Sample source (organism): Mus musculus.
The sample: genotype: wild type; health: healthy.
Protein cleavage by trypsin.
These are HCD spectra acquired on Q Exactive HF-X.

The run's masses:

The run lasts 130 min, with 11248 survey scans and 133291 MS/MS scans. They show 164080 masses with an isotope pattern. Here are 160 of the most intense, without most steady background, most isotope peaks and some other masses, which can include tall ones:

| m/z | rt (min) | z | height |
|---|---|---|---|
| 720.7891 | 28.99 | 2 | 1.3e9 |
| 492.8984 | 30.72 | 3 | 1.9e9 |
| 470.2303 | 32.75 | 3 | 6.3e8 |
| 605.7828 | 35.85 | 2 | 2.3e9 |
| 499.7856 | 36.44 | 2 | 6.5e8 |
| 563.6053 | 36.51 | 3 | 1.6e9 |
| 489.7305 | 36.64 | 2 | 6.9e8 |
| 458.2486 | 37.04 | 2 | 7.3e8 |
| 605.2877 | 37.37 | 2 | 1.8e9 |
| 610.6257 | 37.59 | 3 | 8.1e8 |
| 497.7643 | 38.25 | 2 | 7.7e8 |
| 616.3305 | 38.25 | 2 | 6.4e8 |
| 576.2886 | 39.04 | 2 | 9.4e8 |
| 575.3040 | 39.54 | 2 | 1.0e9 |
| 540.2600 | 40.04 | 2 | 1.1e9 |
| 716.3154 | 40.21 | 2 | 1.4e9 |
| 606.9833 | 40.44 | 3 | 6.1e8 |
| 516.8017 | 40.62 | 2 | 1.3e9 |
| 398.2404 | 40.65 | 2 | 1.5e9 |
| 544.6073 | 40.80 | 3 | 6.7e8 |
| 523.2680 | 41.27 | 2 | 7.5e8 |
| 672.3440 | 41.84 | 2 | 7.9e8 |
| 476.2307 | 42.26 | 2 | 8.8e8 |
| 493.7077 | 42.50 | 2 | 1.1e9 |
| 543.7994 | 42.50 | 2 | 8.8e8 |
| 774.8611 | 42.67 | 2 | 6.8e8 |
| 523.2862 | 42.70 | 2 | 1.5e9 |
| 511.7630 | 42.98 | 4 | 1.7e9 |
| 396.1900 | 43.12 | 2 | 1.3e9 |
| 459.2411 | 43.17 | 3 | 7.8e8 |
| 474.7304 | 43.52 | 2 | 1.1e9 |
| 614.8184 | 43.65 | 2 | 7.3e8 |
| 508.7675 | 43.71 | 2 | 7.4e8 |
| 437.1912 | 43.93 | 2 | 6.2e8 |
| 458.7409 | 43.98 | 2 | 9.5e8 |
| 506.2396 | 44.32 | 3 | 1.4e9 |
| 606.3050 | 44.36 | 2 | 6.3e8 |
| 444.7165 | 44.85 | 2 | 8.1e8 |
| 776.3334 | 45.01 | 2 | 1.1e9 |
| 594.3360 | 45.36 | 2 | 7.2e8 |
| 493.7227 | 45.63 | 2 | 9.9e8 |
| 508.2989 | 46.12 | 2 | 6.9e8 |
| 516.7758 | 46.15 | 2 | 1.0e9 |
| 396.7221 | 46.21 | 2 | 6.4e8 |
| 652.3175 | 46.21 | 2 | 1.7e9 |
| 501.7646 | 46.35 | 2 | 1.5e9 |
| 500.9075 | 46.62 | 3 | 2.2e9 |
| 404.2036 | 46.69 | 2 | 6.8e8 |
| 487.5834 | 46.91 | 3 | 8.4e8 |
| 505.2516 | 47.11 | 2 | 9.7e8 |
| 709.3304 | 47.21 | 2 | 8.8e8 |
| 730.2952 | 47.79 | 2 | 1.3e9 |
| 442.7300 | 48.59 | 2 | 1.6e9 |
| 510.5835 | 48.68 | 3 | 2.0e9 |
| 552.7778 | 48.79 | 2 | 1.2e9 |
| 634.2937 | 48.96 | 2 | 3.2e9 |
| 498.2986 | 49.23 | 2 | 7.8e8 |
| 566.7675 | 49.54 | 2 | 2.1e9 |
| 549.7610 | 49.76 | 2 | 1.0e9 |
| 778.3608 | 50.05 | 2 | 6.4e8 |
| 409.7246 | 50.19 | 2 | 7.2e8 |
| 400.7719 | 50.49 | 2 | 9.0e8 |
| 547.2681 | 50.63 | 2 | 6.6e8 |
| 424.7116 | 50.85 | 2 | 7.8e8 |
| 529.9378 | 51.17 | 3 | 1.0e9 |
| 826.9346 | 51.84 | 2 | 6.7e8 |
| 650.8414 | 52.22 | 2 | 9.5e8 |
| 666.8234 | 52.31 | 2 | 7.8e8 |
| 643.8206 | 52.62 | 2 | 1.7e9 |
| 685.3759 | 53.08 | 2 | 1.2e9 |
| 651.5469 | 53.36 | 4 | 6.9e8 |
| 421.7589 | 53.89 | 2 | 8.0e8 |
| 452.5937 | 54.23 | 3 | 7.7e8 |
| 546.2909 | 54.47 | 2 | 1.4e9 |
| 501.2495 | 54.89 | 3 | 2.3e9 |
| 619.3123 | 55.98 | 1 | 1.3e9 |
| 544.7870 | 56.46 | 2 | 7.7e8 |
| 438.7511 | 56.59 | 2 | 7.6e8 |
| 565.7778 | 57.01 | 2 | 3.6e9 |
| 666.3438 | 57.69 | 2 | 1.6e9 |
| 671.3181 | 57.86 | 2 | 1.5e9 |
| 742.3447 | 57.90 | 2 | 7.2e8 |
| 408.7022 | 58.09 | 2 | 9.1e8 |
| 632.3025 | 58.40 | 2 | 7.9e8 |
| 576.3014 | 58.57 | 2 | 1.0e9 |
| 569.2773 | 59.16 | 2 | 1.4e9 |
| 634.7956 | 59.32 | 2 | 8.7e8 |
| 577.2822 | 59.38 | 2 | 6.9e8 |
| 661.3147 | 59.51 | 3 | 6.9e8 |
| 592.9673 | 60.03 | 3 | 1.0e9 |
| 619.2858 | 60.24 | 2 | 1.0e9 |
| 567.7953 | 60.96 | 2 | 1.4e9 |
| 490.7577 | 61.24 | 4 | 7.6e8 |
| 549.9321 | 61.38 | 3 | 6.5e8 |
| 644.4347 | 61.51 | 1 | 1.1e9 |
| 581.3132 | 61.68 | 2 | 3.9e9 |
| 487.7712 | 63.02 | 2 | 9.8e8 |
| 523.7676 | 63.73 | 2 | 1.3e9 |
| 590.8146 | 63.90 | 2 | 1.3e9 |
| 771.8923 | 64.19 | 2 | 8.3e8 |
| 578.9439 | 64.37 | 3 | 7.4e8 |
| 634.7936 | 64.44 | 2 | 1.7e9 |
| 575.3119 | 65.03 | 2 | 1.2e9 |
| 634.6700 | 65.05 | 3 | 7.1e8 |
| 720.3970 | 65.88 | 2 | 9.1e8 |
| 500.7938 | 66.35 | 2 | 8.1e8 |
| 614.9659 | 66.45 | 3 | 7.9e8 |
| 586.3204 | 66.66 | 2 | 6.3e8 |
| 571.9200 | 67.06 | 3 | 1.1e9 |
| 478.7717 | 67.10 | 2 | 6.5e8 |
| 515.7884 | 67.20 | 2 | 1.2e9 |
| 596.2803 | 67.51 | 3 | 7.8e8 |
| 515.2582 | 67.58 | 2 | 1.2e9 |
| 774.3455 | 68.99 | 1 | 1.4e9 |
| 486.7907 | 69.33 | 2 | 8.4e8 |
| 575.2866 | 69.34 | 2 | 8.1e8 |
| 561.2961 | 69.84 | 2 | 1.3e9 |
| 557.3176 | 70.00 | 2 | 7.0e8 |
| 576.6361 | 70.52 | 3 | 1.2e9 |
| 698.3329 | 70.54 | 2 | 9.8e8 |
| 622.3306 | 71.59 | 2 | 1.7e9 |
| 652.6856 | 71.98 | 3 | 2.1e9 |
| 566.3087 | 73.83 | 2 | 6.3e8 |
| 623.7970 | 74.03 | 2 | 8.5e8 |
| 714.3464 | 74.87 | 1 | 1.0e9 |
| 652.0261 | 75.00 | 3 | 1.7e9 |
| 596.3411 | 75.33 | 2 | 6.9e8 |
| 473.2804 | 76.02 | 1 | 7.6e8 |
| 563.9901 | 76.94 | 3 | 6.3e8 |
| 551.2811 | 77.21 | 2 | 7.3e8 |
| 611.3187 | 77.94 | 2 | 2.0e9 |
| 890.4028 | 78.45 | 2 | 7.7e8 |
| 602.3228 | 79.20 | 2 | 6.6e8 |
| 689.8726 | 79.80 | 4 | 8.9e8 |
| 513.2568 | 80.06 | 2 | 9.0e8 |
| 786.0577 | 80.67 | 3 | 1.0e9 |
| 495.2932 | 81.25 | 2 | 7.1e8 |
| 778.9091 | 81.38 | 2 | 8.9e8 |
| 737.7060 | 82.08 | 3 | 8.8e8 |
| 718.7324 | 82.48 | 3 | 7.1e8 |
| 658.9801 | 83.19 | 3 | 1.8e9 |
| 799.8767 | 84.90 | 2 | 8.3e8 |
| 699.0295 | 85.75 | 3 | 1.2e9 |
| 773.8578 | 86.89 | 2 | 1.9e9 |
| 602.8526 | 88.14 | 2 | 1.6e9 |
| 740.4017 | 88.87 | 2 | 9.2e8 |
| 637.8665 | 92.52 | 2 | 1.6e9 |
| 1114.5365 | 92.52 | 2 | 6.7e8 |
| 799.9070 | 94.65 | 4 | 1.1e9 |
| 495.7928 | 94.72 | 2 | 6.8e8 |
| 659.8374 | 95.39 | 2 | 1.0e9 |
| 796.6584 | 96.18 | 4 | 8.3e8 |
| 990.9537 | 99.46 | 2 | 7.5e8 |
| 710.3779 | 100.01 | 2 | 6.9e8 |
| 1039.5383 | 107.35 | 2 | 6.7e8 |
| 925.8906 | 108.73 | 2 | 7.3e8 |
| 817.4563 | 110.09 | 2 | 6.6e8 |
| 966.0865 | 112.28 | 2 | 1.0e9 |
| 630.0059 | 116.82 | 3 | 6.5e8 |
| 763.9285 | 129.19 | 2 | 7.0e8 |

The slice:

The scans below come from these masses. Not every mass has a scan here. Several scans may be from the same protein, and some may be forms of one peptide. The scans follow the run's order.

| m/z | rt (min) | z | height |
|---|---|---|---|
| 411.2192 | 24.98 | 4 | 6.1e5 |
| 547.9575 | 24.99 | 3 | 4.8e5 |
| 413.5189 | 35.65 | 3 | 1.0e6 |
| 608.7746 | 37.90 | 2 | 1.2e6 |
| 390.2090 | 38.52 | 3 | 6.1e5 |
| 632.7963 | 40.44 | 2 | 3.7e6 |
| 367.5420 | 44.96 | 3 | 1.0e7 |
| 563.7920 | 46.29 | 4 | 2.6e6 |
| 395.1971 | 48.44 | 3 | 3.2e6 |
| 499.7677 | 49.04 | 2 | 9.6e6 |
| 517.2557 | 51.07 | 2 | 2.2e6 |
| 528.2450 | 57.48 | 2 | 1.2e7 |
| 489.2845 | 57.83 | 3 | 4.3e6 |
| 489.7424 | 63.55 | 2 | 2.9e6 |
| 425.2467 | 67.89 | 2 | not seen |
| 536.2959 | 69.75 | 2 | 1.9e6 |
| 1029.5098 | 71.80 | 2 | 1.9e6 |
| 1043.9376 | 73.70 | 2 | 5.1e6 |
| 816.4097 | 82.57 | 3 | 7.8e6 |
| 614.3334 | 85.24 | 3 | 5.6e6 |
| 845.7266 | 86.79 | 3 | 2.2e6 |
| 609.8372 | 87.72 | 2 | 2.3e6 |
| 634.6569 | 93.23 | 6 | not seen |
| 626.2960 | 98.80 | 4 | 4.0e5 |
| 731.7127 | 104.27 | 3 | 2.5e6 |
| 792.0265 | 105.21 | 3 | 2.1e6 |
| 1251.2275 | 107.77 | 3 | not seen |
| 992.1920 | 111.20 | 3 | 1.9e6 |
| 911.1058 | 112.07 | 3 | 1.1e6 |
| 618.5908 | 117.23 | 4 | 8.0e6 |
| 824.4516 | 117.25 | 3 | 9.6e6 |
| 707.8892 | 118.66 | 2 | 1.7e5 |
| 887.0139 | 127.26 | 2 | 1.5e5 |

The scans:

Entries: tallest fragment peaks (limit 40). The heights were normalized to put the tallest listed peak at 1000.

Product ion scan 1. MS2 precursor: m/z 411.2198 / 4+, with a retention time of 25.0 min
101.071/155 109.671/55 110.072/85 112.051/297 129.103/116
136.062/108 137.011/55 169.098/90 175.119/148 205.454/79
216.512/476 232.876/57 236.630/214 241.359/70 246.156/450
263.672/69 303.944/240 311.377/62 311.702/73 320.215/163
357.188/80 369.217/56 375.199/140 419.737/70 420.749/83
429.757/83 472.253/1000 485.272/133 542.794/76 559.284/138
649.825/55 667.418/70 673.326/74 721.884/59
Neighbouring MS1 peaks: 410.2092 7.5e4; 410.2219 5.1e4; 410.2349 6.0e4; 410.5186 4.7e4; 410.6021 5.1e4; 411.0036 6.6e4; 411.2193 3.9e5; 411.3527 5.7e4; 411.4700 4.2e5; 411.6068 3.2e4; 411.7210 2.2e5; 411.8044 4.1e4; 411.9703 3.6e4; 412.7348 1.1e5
First choice: KKEPAISSQNSPEAR (secure, 99%)
From: Transcription elongation factor A protein 1 (Tcea1, P10711)
Ions assigned:
- 101.071: immonium Q
- 129.103: b2++
- 169.098: int PA
- 175.119: y1
- 236.630: y4++
- 246.156: y2
- 357.188: y3-H2O
- 369.217: b3-NH3
- 375.199: y3
- 472.253: y4
- 485.272: b9++
- 559.284: y5
- 667.418: b6
- 673.326: y6

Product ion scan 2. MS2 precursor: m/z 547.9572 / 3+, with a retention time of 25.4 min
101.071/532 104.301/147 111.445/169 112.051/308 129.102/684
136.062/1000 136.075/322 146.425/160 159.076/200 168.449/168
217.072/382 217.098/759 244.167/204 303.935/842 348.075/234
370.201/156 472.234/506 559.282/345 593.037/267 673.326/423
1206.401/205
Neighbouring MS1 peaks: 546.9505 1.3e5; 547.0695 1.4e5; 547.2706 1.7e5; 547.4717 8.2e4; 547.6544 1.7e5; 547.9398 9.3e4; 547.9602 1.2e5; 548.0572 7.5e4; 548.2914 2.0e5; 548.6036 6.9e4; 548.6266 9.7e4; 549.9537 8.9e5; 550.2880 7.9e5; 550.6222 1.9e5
Same neutral mass as scan 1, in a different charge state and at about the same time. Recurring here: scan 1's b2++, y5 and y6.
First choice: KKEPAISSQNSPEAR (uncertain, 60%); alternatively other (uncertain, 40%)
From: Transcription elongation factor A protein 1 (Tcea1, P10711), if the peptide is right
Ions assigned:
- 101.071: immonium Q
- 129.102: b2++
- 559.282: y5
- 673.326: y6

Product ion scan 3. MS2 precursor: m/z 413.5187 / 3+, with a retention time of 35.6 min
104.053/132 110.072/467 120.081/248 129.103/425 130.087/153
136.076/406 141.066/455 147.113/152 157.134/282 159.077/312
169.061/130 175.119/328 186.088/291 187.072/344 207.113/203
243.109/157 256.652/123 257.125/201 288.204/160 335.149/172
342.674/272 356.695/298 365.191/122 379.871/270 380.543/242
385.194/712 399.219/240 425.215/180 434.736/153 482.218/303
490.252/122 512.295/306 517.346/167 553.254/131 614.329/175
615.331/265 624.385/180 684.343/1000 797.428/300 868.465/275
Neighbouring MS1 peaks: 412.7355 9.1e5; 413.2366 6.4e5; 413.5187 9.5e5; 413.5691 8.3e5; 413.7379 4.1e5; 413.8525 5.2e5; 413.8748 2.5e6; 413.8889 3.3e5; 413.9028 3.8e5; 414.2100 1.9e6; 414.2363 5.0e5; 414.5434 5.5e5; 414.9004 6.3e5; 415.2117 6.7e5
First choice: MSHAATSAFC[Carbamidomethyl]R (probable, 90%)
From: Disco interacting protein 2 homolog C (Dip2c, E9PWR4)
Ions assigned:
- 104.053: immonium M
- 110.072: immonium H
- 120.081: immonium F
- 175.119: y1
- 335.149: y2
- 482.218: y3
- 553.254: y4
Likely interfering peptide: ADGQALGDSHLR [z=3] - b2 187.072, y2 288.204, y4 512.295, y6 684.343, y7 797.428, y8 868.465

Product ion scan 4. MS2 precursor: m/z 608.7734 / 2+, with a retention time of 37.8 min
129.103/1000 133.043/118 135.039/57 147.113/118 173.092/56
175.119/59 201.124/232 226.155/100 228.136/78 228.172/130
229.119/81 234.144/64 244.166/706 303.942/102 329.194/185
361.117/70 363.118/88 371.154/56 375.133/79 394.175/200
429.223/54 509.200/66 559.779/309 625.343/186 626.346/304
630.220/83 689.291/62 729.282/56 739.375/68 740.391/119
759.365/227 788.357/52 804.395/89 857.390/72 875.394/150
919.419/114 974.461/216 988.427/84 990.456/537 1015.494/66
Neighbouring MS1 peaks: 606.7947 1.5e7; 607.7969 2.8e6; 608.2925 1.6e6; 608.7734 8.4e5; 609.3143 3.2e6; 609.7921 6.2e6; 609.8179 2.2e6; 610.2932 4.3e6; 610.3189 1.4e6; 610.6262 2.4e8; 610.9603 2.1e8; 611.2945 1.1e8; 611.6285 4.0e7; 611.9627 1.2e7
First choice: DIDNPSAEAER (probable, 90%)
From: Perilipin-1 (Plin1, Q8CGN5)
Ions assigned:
- 175.119: y1
- 201.124: a2
- 229.119: b2
- 759.365: y7
- 988.427: y9
Likely interfering peptide: VKADC[Carbamidomethyl]DVSVPK [z=2] - y1 147.113, b2 228.172, y2 244.166, b6 689.291, b7 788.357, y7 804.395, b8 875.394, y8 919.419, b9 974.461, y9 990.456

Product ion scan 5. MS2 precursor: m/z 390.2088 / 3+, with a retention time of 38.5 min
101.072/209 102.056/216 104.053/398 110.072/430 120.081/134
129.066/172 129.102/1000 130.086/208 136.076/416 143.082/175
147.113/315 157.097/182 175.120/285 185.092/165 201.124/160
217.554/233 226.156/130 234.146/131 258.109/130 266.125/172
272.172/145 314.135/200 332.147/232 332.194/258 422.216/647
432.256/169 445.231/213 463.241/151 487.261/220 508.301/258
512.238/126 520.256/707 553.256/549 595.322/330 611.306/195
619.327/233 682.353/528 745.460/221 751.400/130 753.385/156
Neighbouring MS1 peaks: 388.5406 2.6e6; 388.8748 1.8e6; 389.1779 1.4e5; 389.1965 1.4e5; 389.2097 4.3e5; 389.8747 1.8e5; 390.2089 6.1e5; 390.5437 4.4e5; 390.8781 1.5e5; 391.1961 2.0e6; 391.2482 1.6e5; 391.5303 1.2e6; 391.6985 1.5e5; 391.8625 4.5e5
First choice: HGHILVDYSK (secure, 99%)
From: Glucose-6-phosphate isomerase (Gpi, P06745)
Ions assigned:
- 110.072: immonium H
- 129.102: y1-H2O
- 130.086: y1-NH3
- 136.076: immonium Y
- 147.113: y1
- 234.146: y2
- 314.135: b3-H2O
- 332.147: b3
- 445.231: b4
- 512.238: y4
- 611.306: y5

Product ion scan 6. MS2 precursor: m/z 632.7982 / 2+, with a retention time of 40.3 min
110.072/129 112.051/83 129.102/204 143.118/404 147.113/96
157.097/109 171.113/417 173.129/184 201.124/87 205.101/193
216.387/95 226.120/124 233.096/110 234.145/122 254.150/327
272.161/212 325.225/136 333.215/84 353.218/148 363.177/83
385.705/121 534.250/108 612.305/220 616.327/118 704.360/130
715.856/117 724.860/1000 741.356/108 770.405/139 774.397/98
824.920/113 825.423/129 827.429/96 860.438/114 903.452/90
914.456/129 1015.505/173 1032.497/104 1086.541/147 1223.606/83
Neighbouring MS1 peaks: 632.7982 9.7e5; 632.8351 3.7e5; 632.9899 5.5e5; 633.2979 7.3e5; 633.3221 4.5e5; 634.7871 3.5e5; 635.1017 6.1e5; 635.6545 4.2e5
First choice: TMEAQAVGDASGK (probable, 90%)
From: Breast carcinoma-amplified sequence 1 homolog (Bcas1, Q80YN3)
Ions assigned:
- 129.102: y1-H2O
- 147.113: y1
- 205.101: a2
- 233.096: b2
- 534.250: y6
- 704.360: y8
- 903.452: y10
- 1032.497: y11

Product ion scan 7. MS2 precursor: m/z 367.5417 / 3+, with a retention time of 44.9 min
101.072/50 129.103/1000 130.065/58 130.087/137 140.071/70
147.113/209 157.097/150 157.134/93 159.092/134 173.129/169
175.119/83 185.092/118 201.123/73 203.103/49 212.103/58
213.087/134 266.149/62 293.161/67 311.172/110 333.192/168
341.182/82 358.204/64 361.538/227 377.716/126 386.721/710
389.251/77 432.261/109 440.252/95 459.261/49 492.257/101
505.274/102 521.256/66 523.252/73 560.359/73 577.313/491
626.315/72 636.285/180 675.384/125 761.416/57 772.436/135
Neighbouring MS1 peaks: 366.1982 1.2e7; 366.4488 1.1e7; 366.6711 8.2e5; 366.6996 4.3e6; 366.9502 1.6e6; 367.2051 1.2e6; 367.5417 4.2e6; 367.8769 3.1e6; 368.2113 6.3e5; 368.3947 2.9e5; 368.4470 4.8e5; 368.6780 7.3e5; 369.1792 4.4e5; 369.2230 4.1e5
First choice: QTVPDKVWK (secure, 99%)
From: Cadherin-13 (Cdh13, Q9WTR5)
Ions assigned:
- 101.072: a1
- 129.103: y1-H2O
- 130.087: y1-NH3
- 147.113: y1
- 159.092: immonium W
- 173.129: int TV-CO
- 201.123: int TV
- 212.103: b2-H2O
- 213.087: b2-NH3
- 311.172: b3-H2O
- 333.192: y2
- 341.182: int PDK
- 361.538: precursor-H2O+++
- 377.716: y6-H2O++
- 386.721: y6++
- 432.261: y3
- 440.252: int VPDK
- 523.252: b5-H2O
- 560.359: y4
- 675.384: y5
- 772.436: y6

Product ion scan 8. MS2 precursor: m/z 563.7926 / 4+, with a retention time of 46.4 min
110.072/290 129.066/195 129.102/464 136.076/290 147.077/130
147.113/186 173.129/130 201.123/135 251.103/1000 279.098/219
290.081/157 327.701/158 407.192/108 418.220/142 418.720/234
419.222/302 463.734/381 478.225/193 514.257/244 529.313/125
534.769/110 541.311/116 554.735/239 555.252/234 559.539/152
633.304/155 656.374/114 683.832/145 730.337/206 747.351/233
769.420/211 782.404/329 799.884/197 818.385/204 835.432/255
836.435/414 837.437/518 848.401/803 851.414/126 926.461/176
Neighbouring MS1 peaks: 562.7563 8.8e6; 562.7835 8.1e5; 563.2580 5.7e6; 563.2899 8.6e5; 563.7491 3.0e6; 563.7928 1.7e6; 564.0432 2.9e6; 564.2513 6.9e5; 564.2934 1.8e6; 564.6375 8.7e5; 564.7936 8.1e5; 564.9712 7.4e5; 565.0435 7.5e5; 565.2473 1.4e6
First choice: RMESSINHISQTVDIHKEK (probable, 90%)
From: Abl interactor 1 (Abi1, Q8CBW3) (or a close relative)
Ions assigned:
- 110.072: immonium H
- 129.102: y1-H2O
- 147.113: y1
- 327.701: y5++
- 478.225: b8++
- 534.769: b9++
- 541.311: y4
- 559.539: precursor-NH3++++
- 633.304: b11-H2O++
- 683.832: b12-H2O++
- 769.420: y6
- 799.884: b14++
- 818.385: b7

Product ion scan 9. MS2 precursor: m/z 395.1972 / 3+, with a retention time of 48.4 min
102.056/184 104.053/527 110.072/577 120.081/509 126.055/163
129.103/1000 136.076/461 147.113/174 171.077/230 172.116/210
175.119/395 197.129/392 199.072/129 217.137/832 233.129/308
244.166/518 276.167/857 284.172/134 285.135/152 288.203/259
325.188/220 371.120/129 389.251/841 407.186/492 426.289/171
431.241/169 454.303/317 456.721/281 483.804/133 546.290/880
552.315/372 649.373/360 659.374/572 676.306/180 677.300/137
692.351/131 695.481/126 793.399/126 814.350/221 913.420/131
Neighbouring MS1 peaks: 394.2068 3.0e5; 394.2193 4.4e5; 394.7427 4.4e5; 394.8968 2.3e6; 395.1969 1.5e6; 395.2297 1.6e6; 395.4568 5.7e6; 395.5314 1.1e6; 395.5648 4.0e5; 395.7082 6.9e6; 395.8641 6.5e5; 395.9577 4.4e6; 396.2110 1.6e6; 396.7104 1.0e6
First choice: KMMTGGFFHK (secure, 99%)
From: 4-aminobutyrate aminotransferase, mitochondrial (Abat, P61922)
Ions assigned:
- 104.053: immonium M
- 110.072: immonium H
- 120.081: immonium F
- 129.103: y1-H2O
- 147.113: y1
- 284.172: y2
- 431.241: y3
- 692.351: y6
- 793.399: y7

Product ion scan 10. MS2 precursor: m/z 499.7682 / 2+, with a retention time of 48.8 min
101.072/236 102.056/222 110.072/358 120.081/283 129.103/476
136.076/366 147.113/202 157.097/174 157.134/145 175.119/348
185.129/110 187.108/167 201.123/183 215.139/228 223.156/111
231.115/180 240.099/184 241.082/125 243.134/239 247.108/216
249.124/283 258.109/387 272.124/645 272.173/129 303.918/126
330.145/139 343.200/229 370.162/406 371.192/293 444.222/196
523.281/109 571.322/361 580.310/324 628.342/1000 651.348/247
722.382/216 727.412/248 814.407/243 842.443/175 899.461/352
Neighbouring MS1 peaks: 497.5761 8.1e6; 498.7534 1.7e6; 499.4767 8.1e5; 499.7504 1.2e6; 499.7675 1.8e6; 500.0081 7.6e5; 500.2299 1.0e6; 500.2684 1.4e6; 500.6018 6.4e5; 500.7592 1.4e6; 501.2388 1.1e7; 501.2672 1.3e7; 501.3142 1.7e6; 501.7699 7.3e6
First choice: VGDVGPLGER (secure, 99%)
From: Collagen type V alpha 3 chain (Col5a3, Q9JLI2)
Ions assigned:
- 102.056: immonium E
- 129.103: a2
- 157.097: b2
- 175.119: y1
- 272.124: b3
- 343.200: a4
- 371.192: b4
- 571.322: y5
- 628.342: y6
- 727.412: y7
- 842.443: y8
- 899.461: y9

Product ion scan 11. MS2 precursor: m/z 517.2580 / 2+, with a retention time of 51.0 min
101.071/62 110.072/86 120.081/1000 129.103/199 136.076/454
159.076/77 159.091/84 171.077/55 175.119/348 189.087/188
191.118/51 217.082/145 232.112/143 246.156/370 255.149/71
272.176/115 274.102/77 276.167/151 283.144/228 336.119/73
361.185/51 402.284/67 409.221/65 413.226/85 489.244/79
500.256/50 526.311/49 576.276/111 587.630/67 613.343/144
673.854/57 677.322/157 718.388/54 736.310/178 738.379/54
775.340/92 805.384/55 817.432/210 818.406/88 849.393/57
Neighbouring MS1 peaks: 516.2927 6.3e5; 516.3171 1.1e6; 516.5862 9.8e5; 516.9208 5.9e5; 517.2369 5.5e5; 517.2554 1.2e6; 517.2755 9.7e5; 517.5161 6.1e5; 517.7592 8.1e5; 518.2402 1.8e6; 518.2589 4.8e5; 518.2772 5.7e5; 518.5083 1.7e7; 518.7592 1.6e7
First choice: GASGNHVYTK (uncertain, 60%); alternatively KMHFQEGR isolated at M+1 (outside chance, 10%); alternatively other (outside chance, 30%)
From: Alpha-2-macroglobulin-P (A2m, Q6GQT1), if the peptide is right
Ions assigned, taking the likeliest candidate:
- 101.071: a2
- 110.072: immonium H
- 129.103: y1-H2O
- 136.076: immonium Y
- 818.406: y7

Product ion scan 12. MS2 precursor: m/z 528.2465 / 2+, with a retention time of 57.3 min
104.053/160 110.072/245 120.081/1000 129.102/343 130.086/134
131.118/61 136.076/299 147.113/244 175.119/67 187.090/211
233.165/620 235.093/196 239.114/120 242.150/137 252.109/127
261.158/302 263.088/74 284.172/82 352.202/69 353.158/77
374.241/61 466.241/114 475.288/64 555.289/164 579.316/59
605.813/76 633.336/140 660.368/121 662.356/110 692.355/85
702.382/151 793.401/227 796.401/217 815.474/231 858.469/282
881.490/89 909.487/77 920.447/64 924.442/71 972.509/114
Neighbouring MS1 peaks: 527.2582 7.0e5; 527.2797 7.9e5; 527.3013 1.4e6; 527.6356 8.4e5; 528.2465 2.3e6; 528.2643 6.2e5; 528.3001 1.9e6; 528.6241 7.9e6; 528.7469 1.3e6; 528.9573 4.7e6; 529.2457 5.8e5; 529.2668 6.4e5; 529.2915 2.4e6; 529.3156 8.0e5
Compared with scan 9, the neutral mass is about 128.09 Da lighter. Recurring here: scan 9's y1, y2, y6 and y7.
First choice: MMTGGFFHK (secure, 99%)
From: 4-aminobutyrate aminotransferase, mitochondrial (Abat, P61922)
Ions assigned:
- 104.053: immonium M
- 110.072: immonium H
- 120.081: immonium F
- 129.102: y1-H2O
- 130.086: y1-NH3
- 147.113: y1
- 235.093: a2
- 263.088: b2
- 284.172: y2
- 692.355: y6
- 793.401: y7
- 924.442: y8
Likely interfering peptide: FLITHNPTNATLNK [z=3] - b2 261.158, y3 374.241, y4 475.288, y6 660.368, y8 858.469, y9 972.509

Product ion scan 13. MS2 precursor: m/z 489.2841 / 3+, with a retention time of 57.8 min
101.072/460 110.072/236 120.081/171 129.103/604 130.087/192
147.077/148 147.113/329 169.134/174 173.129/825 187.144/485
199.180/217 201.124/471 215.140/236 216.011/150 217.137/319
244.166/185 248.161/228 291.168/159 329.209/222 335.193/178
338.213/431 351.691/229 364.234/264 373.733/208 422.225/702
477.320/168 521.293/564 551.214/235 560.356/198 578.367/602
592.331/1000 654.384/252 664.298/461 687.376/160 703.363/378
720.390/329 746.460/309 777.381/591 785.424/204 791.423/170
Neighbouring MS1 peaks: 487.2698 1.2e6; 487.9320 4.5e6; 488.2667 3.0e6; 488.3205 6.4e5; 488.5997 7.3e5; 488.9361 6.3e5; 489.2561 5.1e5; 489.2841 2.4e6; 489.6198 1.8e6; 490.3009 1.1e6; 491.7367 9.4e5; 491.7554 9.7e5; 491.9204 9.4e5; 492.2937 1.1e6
First choice: ILHLTPAQAVSSTK (secure, 99%)
From: Perilipin-1 (Plin1, Q8CGN5)
Ions assigned:
- 101.072: immonium Q
- 110.072: immonium H
- 129.103: y1-H2O
- 130.087: y1-NH3
- 147.113: y1
- 187.144: int LT-CO
- 199.180: a2
- 215.140: int LT
- 248.161: y2
- 329.209: b6-H2O++
- 335.193: y3
- 338.213: b6++
- 351.691: y7-H2O++
- 364.234: b3
- 373.733: b7++
- 422.225: y4
- 477.320: b4
- 521.293: y5
- 560.356: b5-H2O
- 578.367: b5
- 592.331: y6
- 703.363: y7-NH3
- 720.390: y7
- 746.460: b7
- 791.423: y8

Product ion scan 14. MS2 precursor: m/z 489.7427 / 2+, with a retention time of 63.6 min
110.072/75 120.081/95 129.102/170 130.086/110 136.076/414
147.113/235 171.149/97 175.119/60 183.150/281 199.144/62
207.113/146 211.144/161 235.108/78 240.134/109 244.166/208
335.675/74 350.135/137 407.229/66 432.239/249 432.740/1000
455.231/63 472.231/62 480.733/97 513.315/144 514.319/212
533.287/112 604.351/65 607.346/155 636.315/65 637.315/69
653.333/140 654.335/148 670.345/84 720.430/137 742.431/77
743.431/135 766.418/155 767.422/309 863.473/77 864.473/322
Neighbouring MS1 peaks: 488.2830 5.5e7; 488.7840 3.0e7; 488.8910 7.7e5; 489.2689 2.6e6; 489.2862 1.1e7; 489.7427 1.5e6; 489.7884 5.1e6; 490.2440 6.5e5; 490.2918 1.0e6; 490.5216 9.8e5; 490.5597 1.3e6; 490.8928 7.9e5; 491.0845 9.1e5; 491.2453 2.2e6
First choice: QDMAC[Carbamidomethyl]LLK (probable, 90%)
From: Keratin, type II cuticular Hb1 (Krt81, Q9ERE2) (or a close relative), a common contaminant
Ions assigned:
- 129.102: y1-H2O
- 130.086: y1-NH3
- 147.113: y1
- 480.733: precursor-H2O++
- 604.351: y5

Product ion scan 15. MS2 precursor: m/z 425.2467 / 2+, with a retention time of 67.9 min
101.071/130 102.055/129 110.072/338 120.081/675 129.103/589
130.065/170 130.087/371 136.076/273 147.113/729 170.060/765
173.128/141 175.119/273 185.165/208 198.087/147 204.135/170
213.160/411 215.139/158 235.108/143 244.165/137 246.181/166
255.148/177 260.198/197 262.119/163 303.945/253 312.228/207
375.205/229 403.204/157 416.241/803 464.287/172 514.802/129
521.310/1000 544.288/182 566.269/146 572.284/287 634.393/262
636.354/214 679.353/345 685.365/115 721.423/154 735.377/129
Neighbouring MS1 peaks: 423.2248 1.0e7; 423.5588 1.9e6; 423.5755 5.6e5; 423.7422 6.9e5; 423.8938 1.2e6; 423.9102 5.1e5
First choice: QSLGGFLK (secure, 99%)
From: Breast carcinoma-amplified sequence 1 homolog (Bcas1, Q80YN3)
Ions assigned:
- 101.071: a1
- 120.081: immonium F
- 129.103: y1-H2O
- 130.087: y1-NH3
- 147.113: y1
- 198.087: b2-H2O
- 260.198: y2
- 262.119: int GGF
- 375.205: int LGGF
- 416.241: precursor-H2O++
- 464.287: y4
- 521.310: y5
- 572.284: b6-H2O
- 634.393: y6
- 685.365: b7-H2O
- 721.423: y7

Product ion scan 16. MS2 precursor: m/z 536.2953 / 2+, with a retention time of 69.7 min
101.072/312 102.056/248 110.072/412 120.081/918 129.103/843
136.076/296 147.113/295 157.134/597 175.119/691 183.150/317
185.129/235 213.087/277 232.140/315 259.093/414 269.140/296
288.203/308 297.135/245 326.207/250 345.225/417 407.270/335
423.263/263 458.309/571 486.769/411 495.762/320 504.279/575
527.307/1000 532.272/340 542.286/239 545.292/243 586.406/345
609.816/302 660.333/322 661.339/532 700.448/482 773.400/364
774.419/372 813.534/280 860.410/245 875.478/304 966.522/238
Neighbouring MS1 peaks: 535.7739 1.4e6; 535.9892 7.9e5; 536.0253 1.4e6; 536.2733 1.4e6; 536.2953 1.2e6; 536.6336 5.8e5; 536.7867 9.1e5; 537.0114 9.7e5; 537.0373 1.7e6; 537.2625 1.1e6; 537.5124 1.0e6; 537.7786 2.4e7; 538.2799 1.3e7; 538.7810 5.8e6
First choice: ALDLEGLQGR (probable, 90%)
From: Integrator complex assembly factor BRAT1 (Brat1, Q8C3R1)
Ions assigned:
- 101.072: immonium Q
- 102.056: immonium E
- 157.134: a2
- 175.119: y1
- 185.129: b2
- 232.140: y2
- 542.286: b5

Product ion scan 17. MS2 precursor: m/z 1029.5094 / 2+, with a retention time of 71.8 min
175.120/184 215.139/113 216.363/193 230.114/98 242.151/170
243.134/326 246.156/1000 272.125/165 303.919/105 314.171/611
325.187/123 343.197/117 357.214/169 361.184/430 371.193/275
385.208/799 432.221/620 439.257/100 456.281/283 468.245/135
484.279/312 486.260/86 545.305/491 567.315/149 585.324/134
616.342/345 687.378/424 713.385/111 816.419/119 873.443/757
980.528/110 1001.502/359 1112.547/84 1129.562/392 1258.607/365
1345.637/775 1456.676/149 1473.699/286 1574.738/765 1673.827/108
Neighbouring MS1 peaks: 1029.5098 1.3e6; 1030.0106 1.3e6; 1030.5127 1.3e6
First choice: LEAAVTQSEQQGEAALADAR (secure, 99%)
From: Keratin, type II cuticular Hb1 (Krt81, Q9ERE2) (or a close relative), a common contaminant
Ions assigned:
- 175.120: y1
- 215.139: a2
- 230.114: int TQ
- 242.151: int AAV
- 243.134: b2
- 246.156: y2
- 272.125: int EAA
- 314.171: b3
- 343.197: int AAVT
- 357.214: a4
- 361.184: y3
- 371.193: int EAAV
- 385.208: b4
- 432.221: y4
- 456.281: a5
- 484.279: b5
- 545.305: y5
- 567.315: b6-H2O
- 585.324: b6
- 616.342: y6
- 687.378: y7
- 713.385: b7
- 816.419: y8
- 873.443: y9
- 1001.502: y10
- 1129.562: y11
- 1258.607: y12
- 1345.637: y13
- 1456.676: y14-NH3
- 1473.699: y14
- 1574.738: y15

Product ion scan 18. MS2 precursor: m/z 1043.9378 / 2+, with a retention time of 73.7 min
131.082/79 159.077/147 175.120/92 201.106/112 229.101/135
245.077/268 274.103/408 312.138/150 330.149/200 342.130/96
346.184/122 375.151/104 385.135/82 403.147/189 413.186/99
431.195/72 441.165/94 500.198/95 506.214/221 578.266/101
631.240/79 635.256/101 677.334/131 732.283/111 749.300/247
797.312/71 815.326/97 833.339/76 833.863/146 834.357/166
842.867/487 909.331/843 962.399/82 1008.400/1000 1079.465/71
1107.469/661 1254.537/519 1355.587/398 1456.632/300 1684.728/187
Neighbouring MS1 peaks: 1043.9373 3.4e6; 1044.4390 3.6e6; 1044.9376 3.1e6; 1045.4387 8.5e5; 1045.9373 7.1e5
First choice: SADEPMTTFVVC[Carbamidomethyl]NEC[Carbamidomethyl]GNR (secure, 99%)
From: Transcription elongation factor A protein 1 (Tcea1, P10711)
Ions assigned:
- 131.082: a2
- 159.077: b2
- 175.120: y1
- 201.106: int PM-CO
- 229.101: int PM
- 245.077: int DE
- 274.103: b3
- 312.138: int PMT-H2O
- 330.149: int PMT
- 342.130: int DEP
- 346.184: y3
- 375.151: a4
- 385.135: b4-H2O
- 403.147: b4
- 431.195: int PMTT
- 500.198: b5
- 506.214: y4
- 578.266: int PMTTF
- 631.240: b6
- 635.256: y5
- 677.334: int PMTTFV
- 732.283: b7
- 749.300: y6
- 815.326: b8-H2O
- 833.339: b8
- 833.863: y14-H2O++
- 834.357: y14-NH3++
- 842.867: y14++
- 909.331: y7
- 962.399: b9-H2O
- 1008.400: y8
- 1079.465: b10
- 1107.469: y9
- 1254.537: y10
- 1355.587: y11
- 1456.632: y12
- 1684.728: y14

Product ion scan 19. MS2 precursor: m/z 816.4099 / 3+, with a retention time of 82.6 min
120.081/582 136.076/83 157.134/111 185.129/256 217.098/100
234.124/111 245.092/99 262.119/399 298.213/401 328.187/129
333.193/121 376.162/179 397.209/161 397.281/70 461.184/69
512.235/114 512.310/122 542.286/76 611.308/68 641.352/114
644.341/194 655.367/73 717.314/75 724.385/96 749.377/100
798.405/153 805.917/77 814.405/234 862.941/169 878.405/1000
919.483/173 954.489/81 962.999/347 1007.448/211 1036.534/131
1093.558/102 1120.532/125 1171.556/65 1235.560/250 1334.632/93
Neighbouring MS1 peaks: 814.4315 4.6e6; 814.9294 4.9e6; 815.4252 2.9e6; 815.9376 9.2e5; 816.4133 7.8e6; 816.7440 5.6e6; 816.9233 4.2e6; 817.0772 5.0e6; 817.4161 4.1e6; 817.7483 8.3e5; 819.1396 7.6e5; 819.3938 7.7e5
First choice: FNNFSLNLNTNHGHILVDYSK (secure, 99%)
From: Glucose-6-phosphate isomerase (Gpi, P06745)
Ions assigned:
- 120.081: immonium F
- 136.076: immonium Y
- 234.124: a2
- 245.092: b2-NH3
- 262.119: b2
- 328.187: int LVD
- 376.162: b3
- 397.209: y3
- 512.235: y4
- 611.308: y5
- 724.385: y6
- 749.377: y13++
- 805.917: y14++
- 862.941: y15++
- 919.483: y16++
- 954.489: y17-NH3++
- 962.999: y17++
- 1036.534: y18++
- 1093.558: y19++

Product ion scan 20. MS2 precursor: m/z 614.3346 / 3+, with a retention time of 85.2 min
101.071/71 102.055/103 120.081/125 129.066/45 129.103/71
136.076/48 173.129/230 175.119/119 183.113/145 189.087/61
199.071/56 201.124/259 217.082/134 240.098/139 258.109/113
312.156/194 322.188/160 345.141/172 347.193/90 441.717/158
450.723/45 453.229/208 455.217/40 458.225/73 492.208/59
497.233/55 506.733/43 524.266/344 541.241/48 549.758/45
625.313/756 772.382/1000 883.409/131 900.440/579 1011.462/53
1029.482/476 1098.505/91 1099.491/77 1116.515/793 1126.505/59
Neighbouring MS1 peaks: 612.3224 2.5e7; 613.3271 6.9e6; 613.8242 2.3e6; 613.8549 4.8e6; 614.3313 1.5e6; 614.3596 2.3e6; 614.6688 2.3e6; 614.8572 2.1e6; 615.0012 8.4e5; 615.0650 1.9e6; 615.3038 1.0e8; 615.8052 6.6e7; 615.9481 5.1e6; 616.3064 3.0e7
First choice: MKQELEAEYLAIFKK (uncertain, 60%); alternatively other (uncertain, 40%)
From: Sorting nexin-6 (Snx6, Q6P8X1) (or a close relative), if the peptide is right
Ions assigned:
- 101.071: immonium Q
- 102.055: immonium E
- 120.081: immonium F
- 129.103: y1-H2O
- 136.076: immonium Y

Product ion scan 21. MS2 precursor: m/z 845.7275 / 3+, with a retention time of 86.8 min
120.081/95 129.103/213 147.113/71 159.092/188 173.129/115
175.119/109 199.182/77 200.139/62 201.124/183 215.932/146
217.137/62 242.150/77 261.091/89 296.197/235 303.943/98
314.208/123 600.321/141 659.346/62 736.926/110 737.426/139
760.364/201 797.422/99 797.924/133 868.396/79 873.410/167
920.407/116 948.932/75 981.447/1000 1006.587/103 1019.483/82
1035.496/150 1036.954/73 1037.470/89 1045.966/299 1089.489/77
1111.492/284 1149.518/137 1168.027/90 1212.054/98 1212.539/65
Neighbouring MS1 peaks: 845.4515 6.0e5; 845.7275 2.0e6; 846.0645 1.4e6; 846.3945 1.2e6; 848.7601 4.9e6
First choice: LSLMEPESEFRDIDNPSAEAER (probable, 90%)
From: Perilipin-1 (Plin1, Q8CGN5)
Ions assigned:
- 120.081: immonium F
- 173.129: a2
- 175.119: y1
- 201.124: b2
- 261.091: int ME
- 296.197: b3-H2O
- 314.208: b3
- 760.364: y13++
- 868.396: y15++
- 873.410: y8
- 981.447: y17++
- 1036.954: y18-H2O++
- 1037.470: y18-NH3++
- 1045.966: y18++
- 1111.492: y19++
- 1168.027: y20++

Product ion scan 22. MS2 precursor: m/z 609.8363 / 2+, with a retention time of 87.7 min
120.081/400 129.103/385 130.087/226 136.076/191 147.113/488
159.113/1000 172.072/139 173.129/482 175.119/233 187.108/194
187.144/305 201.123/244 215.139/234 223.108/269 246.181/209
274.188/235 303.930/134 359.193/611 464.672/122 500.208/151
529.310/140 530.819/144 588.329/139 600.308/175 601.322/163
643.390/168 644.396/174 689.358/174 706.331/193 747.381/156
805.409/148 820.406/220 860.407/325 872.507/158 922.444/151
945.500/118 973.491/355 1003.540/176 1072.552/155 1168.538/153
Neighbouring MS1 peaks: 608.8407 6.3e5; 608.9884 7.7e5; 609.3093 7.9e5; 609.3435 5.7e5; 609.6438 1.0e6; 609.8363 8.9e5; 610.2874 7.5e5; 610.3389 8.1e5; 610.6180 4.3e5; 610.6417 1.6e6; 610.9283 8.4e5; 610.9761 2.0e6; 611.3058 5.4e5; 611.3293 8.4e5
First choice: YLNWIGVPTR (favoured, 70%); alternatively other (outside chance, 30%)
From: 6-phosphofructo-2-kinase/fructose-2,6-bisphosphatase 4 (Pfkfb4, Q6DTY7), if the peptide is right
Ions assigned:
- 136.076: immonium Y
- 175.119: y1
- 529.310: y5
- 601.322: precursor-NH3++
- 747.381: b6

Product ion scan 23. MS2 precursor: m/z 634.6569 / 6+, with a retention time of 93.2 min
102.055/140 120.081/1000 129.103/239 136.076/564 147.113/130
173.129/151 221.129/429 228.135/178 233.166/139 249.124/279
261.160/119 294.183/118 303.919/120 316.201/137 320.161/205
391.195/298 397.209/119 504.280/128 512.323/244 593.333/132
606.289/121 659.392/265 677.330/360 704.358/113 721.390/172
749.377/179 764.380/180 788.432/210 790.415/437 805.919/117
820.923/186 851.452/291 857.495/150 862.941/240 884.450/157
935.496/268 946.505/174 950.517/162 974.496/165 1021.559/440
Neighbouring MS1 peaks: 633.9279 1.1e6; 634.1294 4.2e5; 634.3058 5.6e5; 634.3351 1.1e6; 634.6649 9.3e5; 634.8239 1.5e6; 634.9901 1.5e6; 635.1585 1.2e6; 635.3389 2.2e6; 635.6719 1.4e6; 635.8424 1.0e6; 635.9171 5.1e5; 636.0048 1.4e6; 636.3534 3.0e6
Against scan 19, the neutral mass is about 1355.69 Da heavier. Recurring here: scan 19's y3, y13++, y14++ and y15++.
First choice: LRELFEADPERFNNFSLNLNTNHGHILVDYSK (probable, 90%)
From: Glucose-6-phosphate isomerase (Gpi, P06745)
Ions assigned:
- 102.055: immonium E
- 120.081: immonium F
- 129.103: y1-H2O
- 136.076: immonium Y
- 147.113: y1
- 397.209: y3
- 512.323: b4
- 659.392: b5
- 749.377: y13++
- 788.432: b6
- 805.919: y14++
- 862.941: y15++
- 946.505: a8
- 974.496: b8
Likely interfering peptide: FGIKPSINYYQLADFK [z=3] - y2 294.183, y5 593.333, y6 721.390, b8 857.495, y7 884.450

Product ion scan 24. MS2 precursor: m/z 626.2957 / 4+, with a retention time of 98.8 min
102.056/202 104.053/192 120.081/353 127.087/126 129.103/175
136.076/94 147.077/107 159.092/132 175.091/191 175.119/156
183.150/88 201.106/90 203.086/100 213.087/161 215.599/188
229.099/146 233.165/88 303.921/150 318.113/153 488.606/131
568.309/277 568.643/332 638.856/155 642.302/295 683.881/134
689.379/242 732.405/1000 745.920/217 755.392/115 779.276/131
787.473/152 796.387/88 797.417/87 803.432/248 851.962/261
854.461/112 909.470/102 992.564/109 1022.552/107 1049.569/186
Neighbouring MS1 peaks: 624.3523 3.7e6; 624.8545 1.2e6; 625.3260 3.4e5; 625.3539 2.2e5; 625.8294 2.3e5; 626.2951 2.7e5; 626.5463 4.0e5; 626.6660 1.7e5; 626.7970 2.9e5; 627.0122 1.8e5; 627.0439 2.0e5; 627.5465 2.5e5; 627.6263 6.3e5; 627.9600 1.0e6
First choice: KC[Carbamidomethyl]C[Carbamidomethyl]ESNMEPLFEGYIEALRR (uncertain, 60%); alternatively other (uncertain, 40%)
From: Keratin, type II cuticular Hb1 (Krt81, Q9ERE2) (or a close relative), a common contaminant, if the peptide is right
Ions assigned:
- 102.056: immonium E
- 104.053: immonium M
- 120.081: immonium F
- 136.076: immonium Y
- 175.119: y1
- 488.606: y12+++
- 683.881: y11++
- 732.405: y12++
- 779.276: b6

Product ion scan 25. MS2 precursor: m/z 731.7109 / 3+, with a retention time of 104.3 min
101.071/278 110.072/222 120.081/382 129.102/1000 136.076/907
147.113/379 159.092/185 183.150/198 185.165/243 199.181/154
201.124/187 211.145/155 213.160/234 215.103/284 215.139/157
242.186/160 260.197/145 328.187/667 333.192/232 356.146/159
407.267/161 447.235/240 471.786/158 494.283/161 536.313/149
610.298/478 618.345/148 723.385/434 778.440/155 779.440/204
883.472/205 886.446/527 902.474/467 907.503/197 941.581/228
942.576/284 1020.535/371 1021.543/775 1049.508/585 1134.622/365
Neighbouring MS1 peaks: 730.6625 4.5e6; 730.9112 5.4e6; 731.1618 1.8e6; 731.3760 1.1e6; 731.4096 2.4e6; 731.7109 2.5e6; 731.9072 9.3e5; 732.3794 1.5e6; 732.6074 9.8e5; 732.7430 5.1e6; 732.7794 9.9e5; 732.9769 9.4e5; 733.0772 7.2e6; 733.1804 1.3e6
First choice: LKFGIGDGNLQYYLYNWK isolated at M+1 (probable, 95%)
From: Glycylpeptide N-tetradecanoyltransferase 1 (Nmt1, O70310)
Ions assigned:
- 101.071: immonium Q
- 120.081: immonium F
- 129.102: y1-H2O
- 136.076: immonium Y
- 147.113: y1
- 159.092: immonium W
- 242.186: b2
- 333.192: y2
- 447.235: y3
- 610.298: y4
- 723.385: y5
- 886.446: y6
- 902.474: b9
- 1049.508: y7

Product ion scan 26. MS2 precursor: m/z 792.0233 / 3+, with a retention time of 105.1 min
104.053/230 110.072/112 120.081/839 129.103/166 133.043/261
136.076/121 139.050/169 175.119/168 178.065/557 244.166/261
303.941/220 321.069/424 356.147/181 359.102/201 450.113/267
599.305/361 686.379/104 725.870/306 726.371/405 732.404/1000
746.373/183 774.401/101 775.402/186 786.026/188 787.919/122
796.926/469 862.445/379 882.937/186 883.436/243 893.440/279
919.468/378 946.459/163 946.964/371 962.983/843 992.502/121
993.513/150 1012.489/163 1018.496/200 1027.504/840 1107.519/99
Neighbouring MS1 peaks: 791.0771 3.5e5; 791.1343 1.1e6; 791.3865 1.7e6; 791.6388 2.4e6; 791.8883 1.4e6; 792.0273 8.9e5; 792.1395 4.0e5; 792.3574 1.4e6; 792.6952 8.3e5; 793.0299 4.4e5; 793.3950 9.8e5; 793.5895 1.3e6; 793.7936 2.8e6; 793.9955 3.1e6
First choice: C[Carbamidomethyl]C[Carbamidomethyl]ESNMEPLFEGYIEALRR (probable, 90%)
From: Keratin, type II cuticular Hb1 (Krt81, Q9ERE2) (or a close relative), a common contaminant
Ions assigned:
- 104.053: immonium M
- 120.081: immonium F
- 133.043: a1
- 136.076: immonium Y
- 175.119: y1
- 321.069: b2
- 450.113: b3
- 732.404: y12++
- 786.026: precursor-H2O+++
- 787.919: y13-H2O++
- 796.926: y13++
- 862.445: y14++
- 919.468: y15++
- 962.983: y16++
- 1018.496: y17-H2O++
- 1027.504: y17++
- 1107.519: y18++

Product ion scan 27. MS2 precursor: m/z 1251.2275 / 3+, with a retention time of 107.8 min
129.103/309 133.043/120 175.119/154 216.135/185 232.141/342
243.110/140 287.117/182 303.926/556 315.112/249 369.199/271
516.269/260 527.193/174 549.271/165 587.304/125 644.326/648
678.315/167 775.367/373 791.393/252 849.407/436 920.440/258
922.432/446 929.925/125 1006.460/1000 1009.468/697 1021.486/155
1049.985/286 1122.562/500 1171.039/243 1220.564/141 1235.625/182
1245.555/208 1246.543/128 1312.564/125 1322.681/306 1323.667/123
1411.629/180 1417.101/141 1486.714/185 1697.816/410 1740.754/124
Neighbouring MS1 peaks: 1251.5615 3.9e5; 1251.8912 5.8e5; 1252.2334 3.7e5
First choice: GFSKEELETC[Carbamidomethyl]MVNQSPGC[Carbamidomethyl]PDYSILSFMGAFHGR (secure, 99%)
From: 4-aminobutyrate aminotransferase, mitochondrial (Abat, P61922)
Ions assigned:
- 133.043: immonium C(cam)
- 175.119: y1
- 216.135: int SK
- 232.141: y2
- 243.110: int NQ
- 315.112: int PGC[Carbamidomethyl]
- 369.199: y3
- 516.269: y4
- 527.193: int PGC[Carbamidomethyl]PD
- 549.271: b5
- 587.304: y5
- 644.326: y6
- 678.315: b6
- 775.367: y7
- 791.393: b7
- 849.407: y15++
- 920.440: b8
- 922.432: y8
- 1006.460: y18++
- 1009.468: y9
- 1021.486: b9
- 1049.985: y19++
- 1122.562: y10
- 1171.039: y21++
- 1220.564: y22++
- 1235.625: y11
- 1245.555: precursor-NH3+++
- 1312.564: b11
- 1322.681: y12
- 1411.629: b12
- 1697.816: y15
- 1740.754: b15

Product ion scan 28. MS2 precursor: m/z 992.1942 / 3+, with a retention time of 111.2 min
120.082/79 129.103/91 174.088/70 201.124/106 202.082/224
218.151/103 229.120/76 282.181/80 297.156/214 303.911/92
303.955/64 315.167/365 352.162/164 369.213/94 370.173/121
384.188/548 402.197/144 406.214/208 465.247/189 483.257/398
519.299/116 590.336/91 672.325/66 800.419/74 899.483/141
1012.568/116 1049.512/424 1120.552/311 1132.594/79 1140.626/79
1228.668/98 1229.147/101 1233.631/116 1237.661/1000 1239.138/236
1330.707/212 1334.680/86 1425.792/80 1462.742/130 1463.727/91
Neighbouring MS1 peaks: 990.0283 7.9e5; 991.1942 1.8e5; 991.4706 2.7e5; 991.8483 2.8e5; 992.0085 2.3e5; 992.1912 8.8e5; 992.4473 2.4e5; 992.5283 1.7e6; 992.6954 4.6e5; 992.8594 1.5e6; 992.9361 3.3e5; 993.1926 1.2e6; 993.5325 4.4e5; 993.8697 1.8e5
First choice: NSISVPIASTSDKVLGATLAGC[Carbamidomethyl]ELALGMAK (probable, 90%)
From: Perilipin-1 (Plin1, Q8CGN5)
Ions assigned:
- 129.103: y1-H2O
- 174.088: a2
- 201.124: y2-NH3
- 202.082: b2
- 218.151: y2
- 282.181: int PIA
- 297.156: b3-H2O
- 315.167: b3
- 369.213: int PIAS
- 384.188: b4-H2O
- 402.197: b4
- 406.214: y4
- 483.257: b5-H2O
- 519.299: y5
- 590.336: y6
- 1049.512: y10
- 1120.552: y11
- 1132.594: y23++
- 1228.668: y25-H2O++
- 1229.147: y25-NH3++
- 1233.631: y12
- 1237.661: y25++
- 1330.707: y27++
- 1334.680: y13
- 1462.742: y15

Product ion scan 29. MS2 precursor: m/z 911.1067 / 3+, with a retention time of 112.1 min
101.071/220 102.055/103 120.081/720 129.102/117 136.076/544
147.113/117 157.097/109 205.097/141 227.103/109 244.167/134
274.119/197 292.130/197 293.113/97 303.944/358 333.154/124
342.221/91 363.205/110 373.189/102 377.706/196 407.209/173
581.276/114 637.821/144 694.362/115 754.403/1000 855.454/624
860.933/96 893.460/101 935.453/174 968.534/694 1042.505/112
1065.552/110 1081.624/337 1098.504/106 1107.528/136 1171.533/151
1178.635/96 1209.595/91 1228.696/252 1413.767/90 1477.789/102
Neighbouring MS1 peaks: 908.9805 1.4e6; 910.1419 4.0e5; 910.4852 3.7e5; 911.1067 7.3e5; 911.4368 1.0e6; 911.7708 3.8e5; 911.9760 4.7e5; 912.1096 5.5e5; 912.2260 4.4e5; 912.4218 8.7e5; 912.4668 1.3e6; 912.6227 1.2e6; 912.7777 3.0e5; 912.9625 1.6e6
First choice: FGSVQEYEAC[Carbamidomethyl]FGQFILTPHIMTR (secure, 99%)
From: Multifunctional protein CAD (Cad, B2RQC6)
Ions assigned:
- 101.071: immonium Q
- 102.055: immonium E
- 120.081: immonium F
- 136.076: immonium Y
- 205.097: b2
- 274.119: b3-H2O
- 292.130: b3
- 293.113: int EY
- 333.154: int FGQ
- 373.189: b4-H2O
- 377.706: y6++
- 407.209: y3
- 754.403: y6
- 855.454: y7
- 860.933: y14++
- 968.534: y8
- 1042.505: y17++
- 1081.624: y9
- 1098.504: y18-NH3++
- 1228.696: y10
- 1413.767: y12

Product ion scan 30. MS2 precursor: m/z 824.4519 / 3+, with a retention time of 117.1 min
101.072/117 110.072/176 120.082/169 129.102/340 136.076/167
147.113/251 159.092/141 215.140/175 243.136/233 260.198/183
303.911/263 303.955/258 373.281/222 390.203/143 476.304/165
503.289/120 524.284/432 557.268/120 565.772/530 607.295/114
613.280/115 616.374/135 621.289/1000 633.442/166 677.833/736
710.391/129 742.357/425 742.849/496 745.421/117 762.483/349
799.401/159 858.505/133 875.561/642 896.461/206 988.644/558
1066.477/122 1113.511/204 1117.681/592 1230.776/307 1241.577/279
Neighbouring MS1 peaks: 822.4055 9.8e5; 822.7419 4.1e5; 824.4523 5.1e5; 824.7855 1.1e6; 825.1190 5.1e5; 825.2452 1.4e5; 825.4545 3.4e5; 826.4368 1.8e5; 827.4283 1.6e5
First choice: KPLHYAADC[Carbamidomethyl]GQLEILEFLLLK (secure, 99%)
From: Myotrophin (Mtpn, P62774)
Ions assigned:
- 101.072: immonium Q
- 110.072: immonium H
- 120.082: immonium F
- 129.102: y1-H2O
- 136.076: immonium Y
- 147.113: y1
- 215.140: int LE-CO
- 243.136: int LE
- 260.198: y2
- 373.281: y3
- 390.203: int LEF
- 476.304: b4
- 503.289: int ILEF
- 557.268: b10++
- 621.289: b11++
- 633.442: y5
- 677.833: b12++
- 710.391: b6
- 742.357: b13++
- 762.483: y6
- 875.561: y7
- 896.461: b8
- 988.644: y8
- 1113.511: b10
- 1117.681: y9
- 1230.776: y10
- 1241.577: b11

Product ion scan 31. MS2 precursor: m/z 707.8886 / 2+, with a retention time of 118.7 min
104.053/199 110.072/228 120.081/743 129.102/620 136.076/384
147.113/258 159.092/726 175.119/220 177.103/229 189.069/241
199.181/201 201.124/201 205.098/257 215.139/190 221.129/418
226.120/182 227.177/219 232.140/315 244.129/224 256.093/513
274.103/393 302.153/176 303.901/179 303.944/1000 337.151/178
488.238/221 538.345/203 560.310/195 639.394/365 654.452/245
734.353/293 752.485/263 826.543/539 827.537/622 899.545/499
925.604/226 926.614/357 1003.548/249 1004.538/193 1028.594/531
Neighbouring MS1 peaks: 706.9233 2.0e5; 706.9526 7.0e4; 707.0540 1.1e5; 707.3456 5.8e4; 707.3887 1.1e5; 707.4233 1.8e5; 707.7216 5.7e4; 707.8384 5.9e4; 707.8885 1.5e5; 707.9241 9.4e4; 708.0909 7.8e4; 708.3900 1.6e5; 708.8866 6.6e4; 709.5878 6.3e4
First choice: DSALEFLTHLIR (secure, 99%)
From: Integrator complex assembly factor BRAT1 (Brat1, Q8C3R1)
Ions assigned:
- 110.072: immonium H
- 120.081: immonium F
- 175.119: y1
- 256.093: b3-H2O
- 274.103: b3
- 538.345: y4
- 639.394: y5
- 899.545: y7
- 1028.594: y8
Likely interfering peptide: MGLWVTAPIALLK [z=2] - y1 147.113, b2 189.069, b3 302.153, y6 654.452, y8 826.543, y9 925.604

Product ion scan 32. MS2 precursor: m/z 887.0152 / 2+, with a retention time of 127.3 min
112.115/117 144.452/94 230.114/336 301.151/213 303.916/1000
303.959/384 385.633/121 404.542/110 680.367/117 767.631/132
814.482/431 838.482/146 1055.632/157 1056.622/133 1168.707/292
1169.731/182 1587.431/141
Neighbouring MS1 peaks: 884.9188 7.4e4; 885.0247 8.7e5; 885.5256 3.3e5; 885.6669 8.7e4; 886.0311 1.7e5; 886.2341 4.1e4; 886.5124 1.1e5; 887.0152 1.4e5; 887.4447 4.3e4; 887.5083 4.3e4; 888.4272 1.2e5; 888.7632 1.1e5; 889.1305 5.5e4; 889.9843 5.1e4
First choice: TQAFGVLLQPLAC[Carbamidomethyl]ILK isolated at M+1 (probable, 90%)
From: Integrator complex assembly factor BRAT1 (Brat1, Q8C3R1)
Ions assigned:
- 230.114: b2
- 301.151: b3
- 814.482: y7
- 1055.632: y9
- 1168.707: y10

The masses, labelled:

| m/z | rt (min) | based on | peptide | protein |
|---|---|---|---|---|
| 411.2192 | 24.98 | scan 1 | KKEPAISSQNSPEAR | Tcea1 |
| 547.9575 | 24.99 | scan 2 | KKEPAISSQNSPEAR (uncertain) | Tcea1, if the peptide is right |
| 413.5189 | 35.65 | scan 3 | MSHAATSAFC[Carbamidomethyl]R | Dip2c |
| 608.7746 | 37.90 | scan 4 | DIDNPSAEAER | Plin1 |
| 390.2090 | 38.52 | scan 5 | HGHILVDYSK | Gpi |
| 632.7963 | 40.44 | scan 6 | TMEAQAVGDASGK | Bcas1 |
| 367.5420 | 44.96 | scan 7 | QTVPDKVWK | Cdh13 |
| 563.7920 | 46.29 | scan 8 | RMESSINHISQTVDIHKEK | Abi1 (or a close relative) |
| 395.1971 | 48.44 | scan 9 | KMMTGGFFHK | Abat |
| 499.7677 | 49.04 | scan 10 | VGDVGPLGER | Col5a3 |
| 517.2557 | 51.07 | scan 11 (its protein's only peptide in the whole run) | GASGNHVYTK (uncertain) | A2m, if the peptide is right (rests on one peptide) |
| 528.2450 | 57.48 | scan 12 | MMTGGFFHK | Abat |
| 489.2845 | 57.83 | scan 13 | ILHLTPAQAVSSTK | Plin1 |
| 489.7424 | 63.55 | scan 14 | QDMAC[Carbamidomethyl]LLK | Krt81 (or a close relative), a contaminant |
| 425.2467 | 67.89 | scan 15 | QSLGGFLK | Bcas1 |
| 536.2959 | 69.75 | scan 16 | ALDLEGLQGR | Brat1 |
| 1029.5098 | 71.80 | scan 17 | LEAAVTQSEQQGEAALADAR | Krt81 (or a close relative), a contaminant |
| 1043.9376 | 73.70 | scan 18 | SADEPMTTFVVC[Carbamidomethyl]NEC[Carbamidomethyl]GNR | Tcea1 |
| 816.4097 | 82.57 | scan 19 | FNNFSLNLNTNHGHILVDYSK | Gpi |
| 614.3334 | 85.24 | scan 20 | MKQELEAEYLAIFKK (uncertain) | Snx6 (or a close relative), if the peptide is right |
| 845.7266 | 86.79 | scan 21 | LSLMEPESEFRDIDNPSAEAER | Plin1 |
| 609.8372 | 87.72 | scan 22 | YLNWIGVPTR (uncertain) | Pfkfb4, if the peptide is right |
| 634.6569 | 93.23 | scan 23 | LRELFEADPERFNNFSLNLNTNHGHILVDYSK | Gpi |
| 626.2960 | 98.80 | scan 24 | KC[Carbamidomethyl]C[Carbamidomethyl]ESNMEPLFEGYIEALRR (uncertain) | Krt81 (or a close relative), a contaminant, if the peptide is right |
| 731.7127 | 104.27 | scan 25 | LKFGIGDGNLQYYLYNWK isolated at M+1 | Nmt1 |
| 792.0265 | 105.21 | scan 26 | C[Carbamidomethyl]C[Carbamidomethyl]ESNMEPLFEGYIEALRR | Krt81 (or a close relative), a contaminant |
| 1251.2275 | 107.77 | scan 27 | GFSKEELETC[Carbamidomethyl]MVNQSPGC[Carbamidomethyl]PDYSILSFMGAFHGR | Abat |
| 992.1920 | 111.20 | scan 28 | NSISVPIASTSDKVLGATLAGC[Carbamidomethyl]ELALGMAK | Plin1 |
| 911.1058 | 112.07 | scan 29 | FGSVQEYEAC[Carbamidomethyl]FGQFILTPHIMTR | Cad |
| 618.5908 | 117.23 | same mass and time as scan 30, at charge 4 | KPLHYAADC[Carbamidomethyl]GQLEILEFLLLK | Mtpn |
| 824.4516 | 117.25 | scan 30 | KPLHYAADC[Carbamidomethyl]GQLEILEFLLLK | Mtpn |
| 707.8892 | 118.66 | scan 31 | DSALEFLTHLIR | Brat1 |
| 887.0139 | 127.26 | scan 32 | TQAFGVLLQPLAC[Carbamidomethyl]ILK isolated at M+1 | Brat1 |

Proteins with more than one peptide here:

- Scans 1 and 18: 2 peptides of Transcription elongation factor A protein 1 (Tcea1, P10711). These scans cover residues 90-104 and 280-297 of its 301 residues. Scan 2 may belong here too.
- Scans 4, 13, 21 and 28: 4 peptides of Perilipin-1 (Plin1, Q8CGN5). These scans cover residues 129-158, 366-379 and 409-430 of its 517 residues.
- Scans 5, 19 and 23: 3 peptides of Glucose-6-phosphate isomerase (Gpi, P06745). These scans cover residues 26-57 of its 558 residues.
- Scans 6 and 15: 2 peptides of Breast carcinoma-amplified sequence 1 homolog (Bcas1, Q80YN3). These scans cover residues 69-81 and 600-607 of its 633 residues.
- Scans 9, 12 and 27: 3 peptides of 4-aminobutyrate aminotransferase, mitochondrial (Abat, P61922). These scans cover residues 188-220 and 358-367 of its 500 residues.
- Scans 14, 17 and 26: 3 peptides of Keratin, type II cuticular Hb1 (Krt81, Q9ERE2), a common contaminant. These scans cover residues 146-164, 346-365 and 380-387 of its 481 residues. Each could also come from a close relative. Scan 24 may belong here too.
- Scans 16, 31 and 32: 3 peptides of Integrator complex assembly factor BRAT1 (Brat1, Q8C3R1). These scans cover residues 314-329, 518-529 and 779-788 of its 822 residues.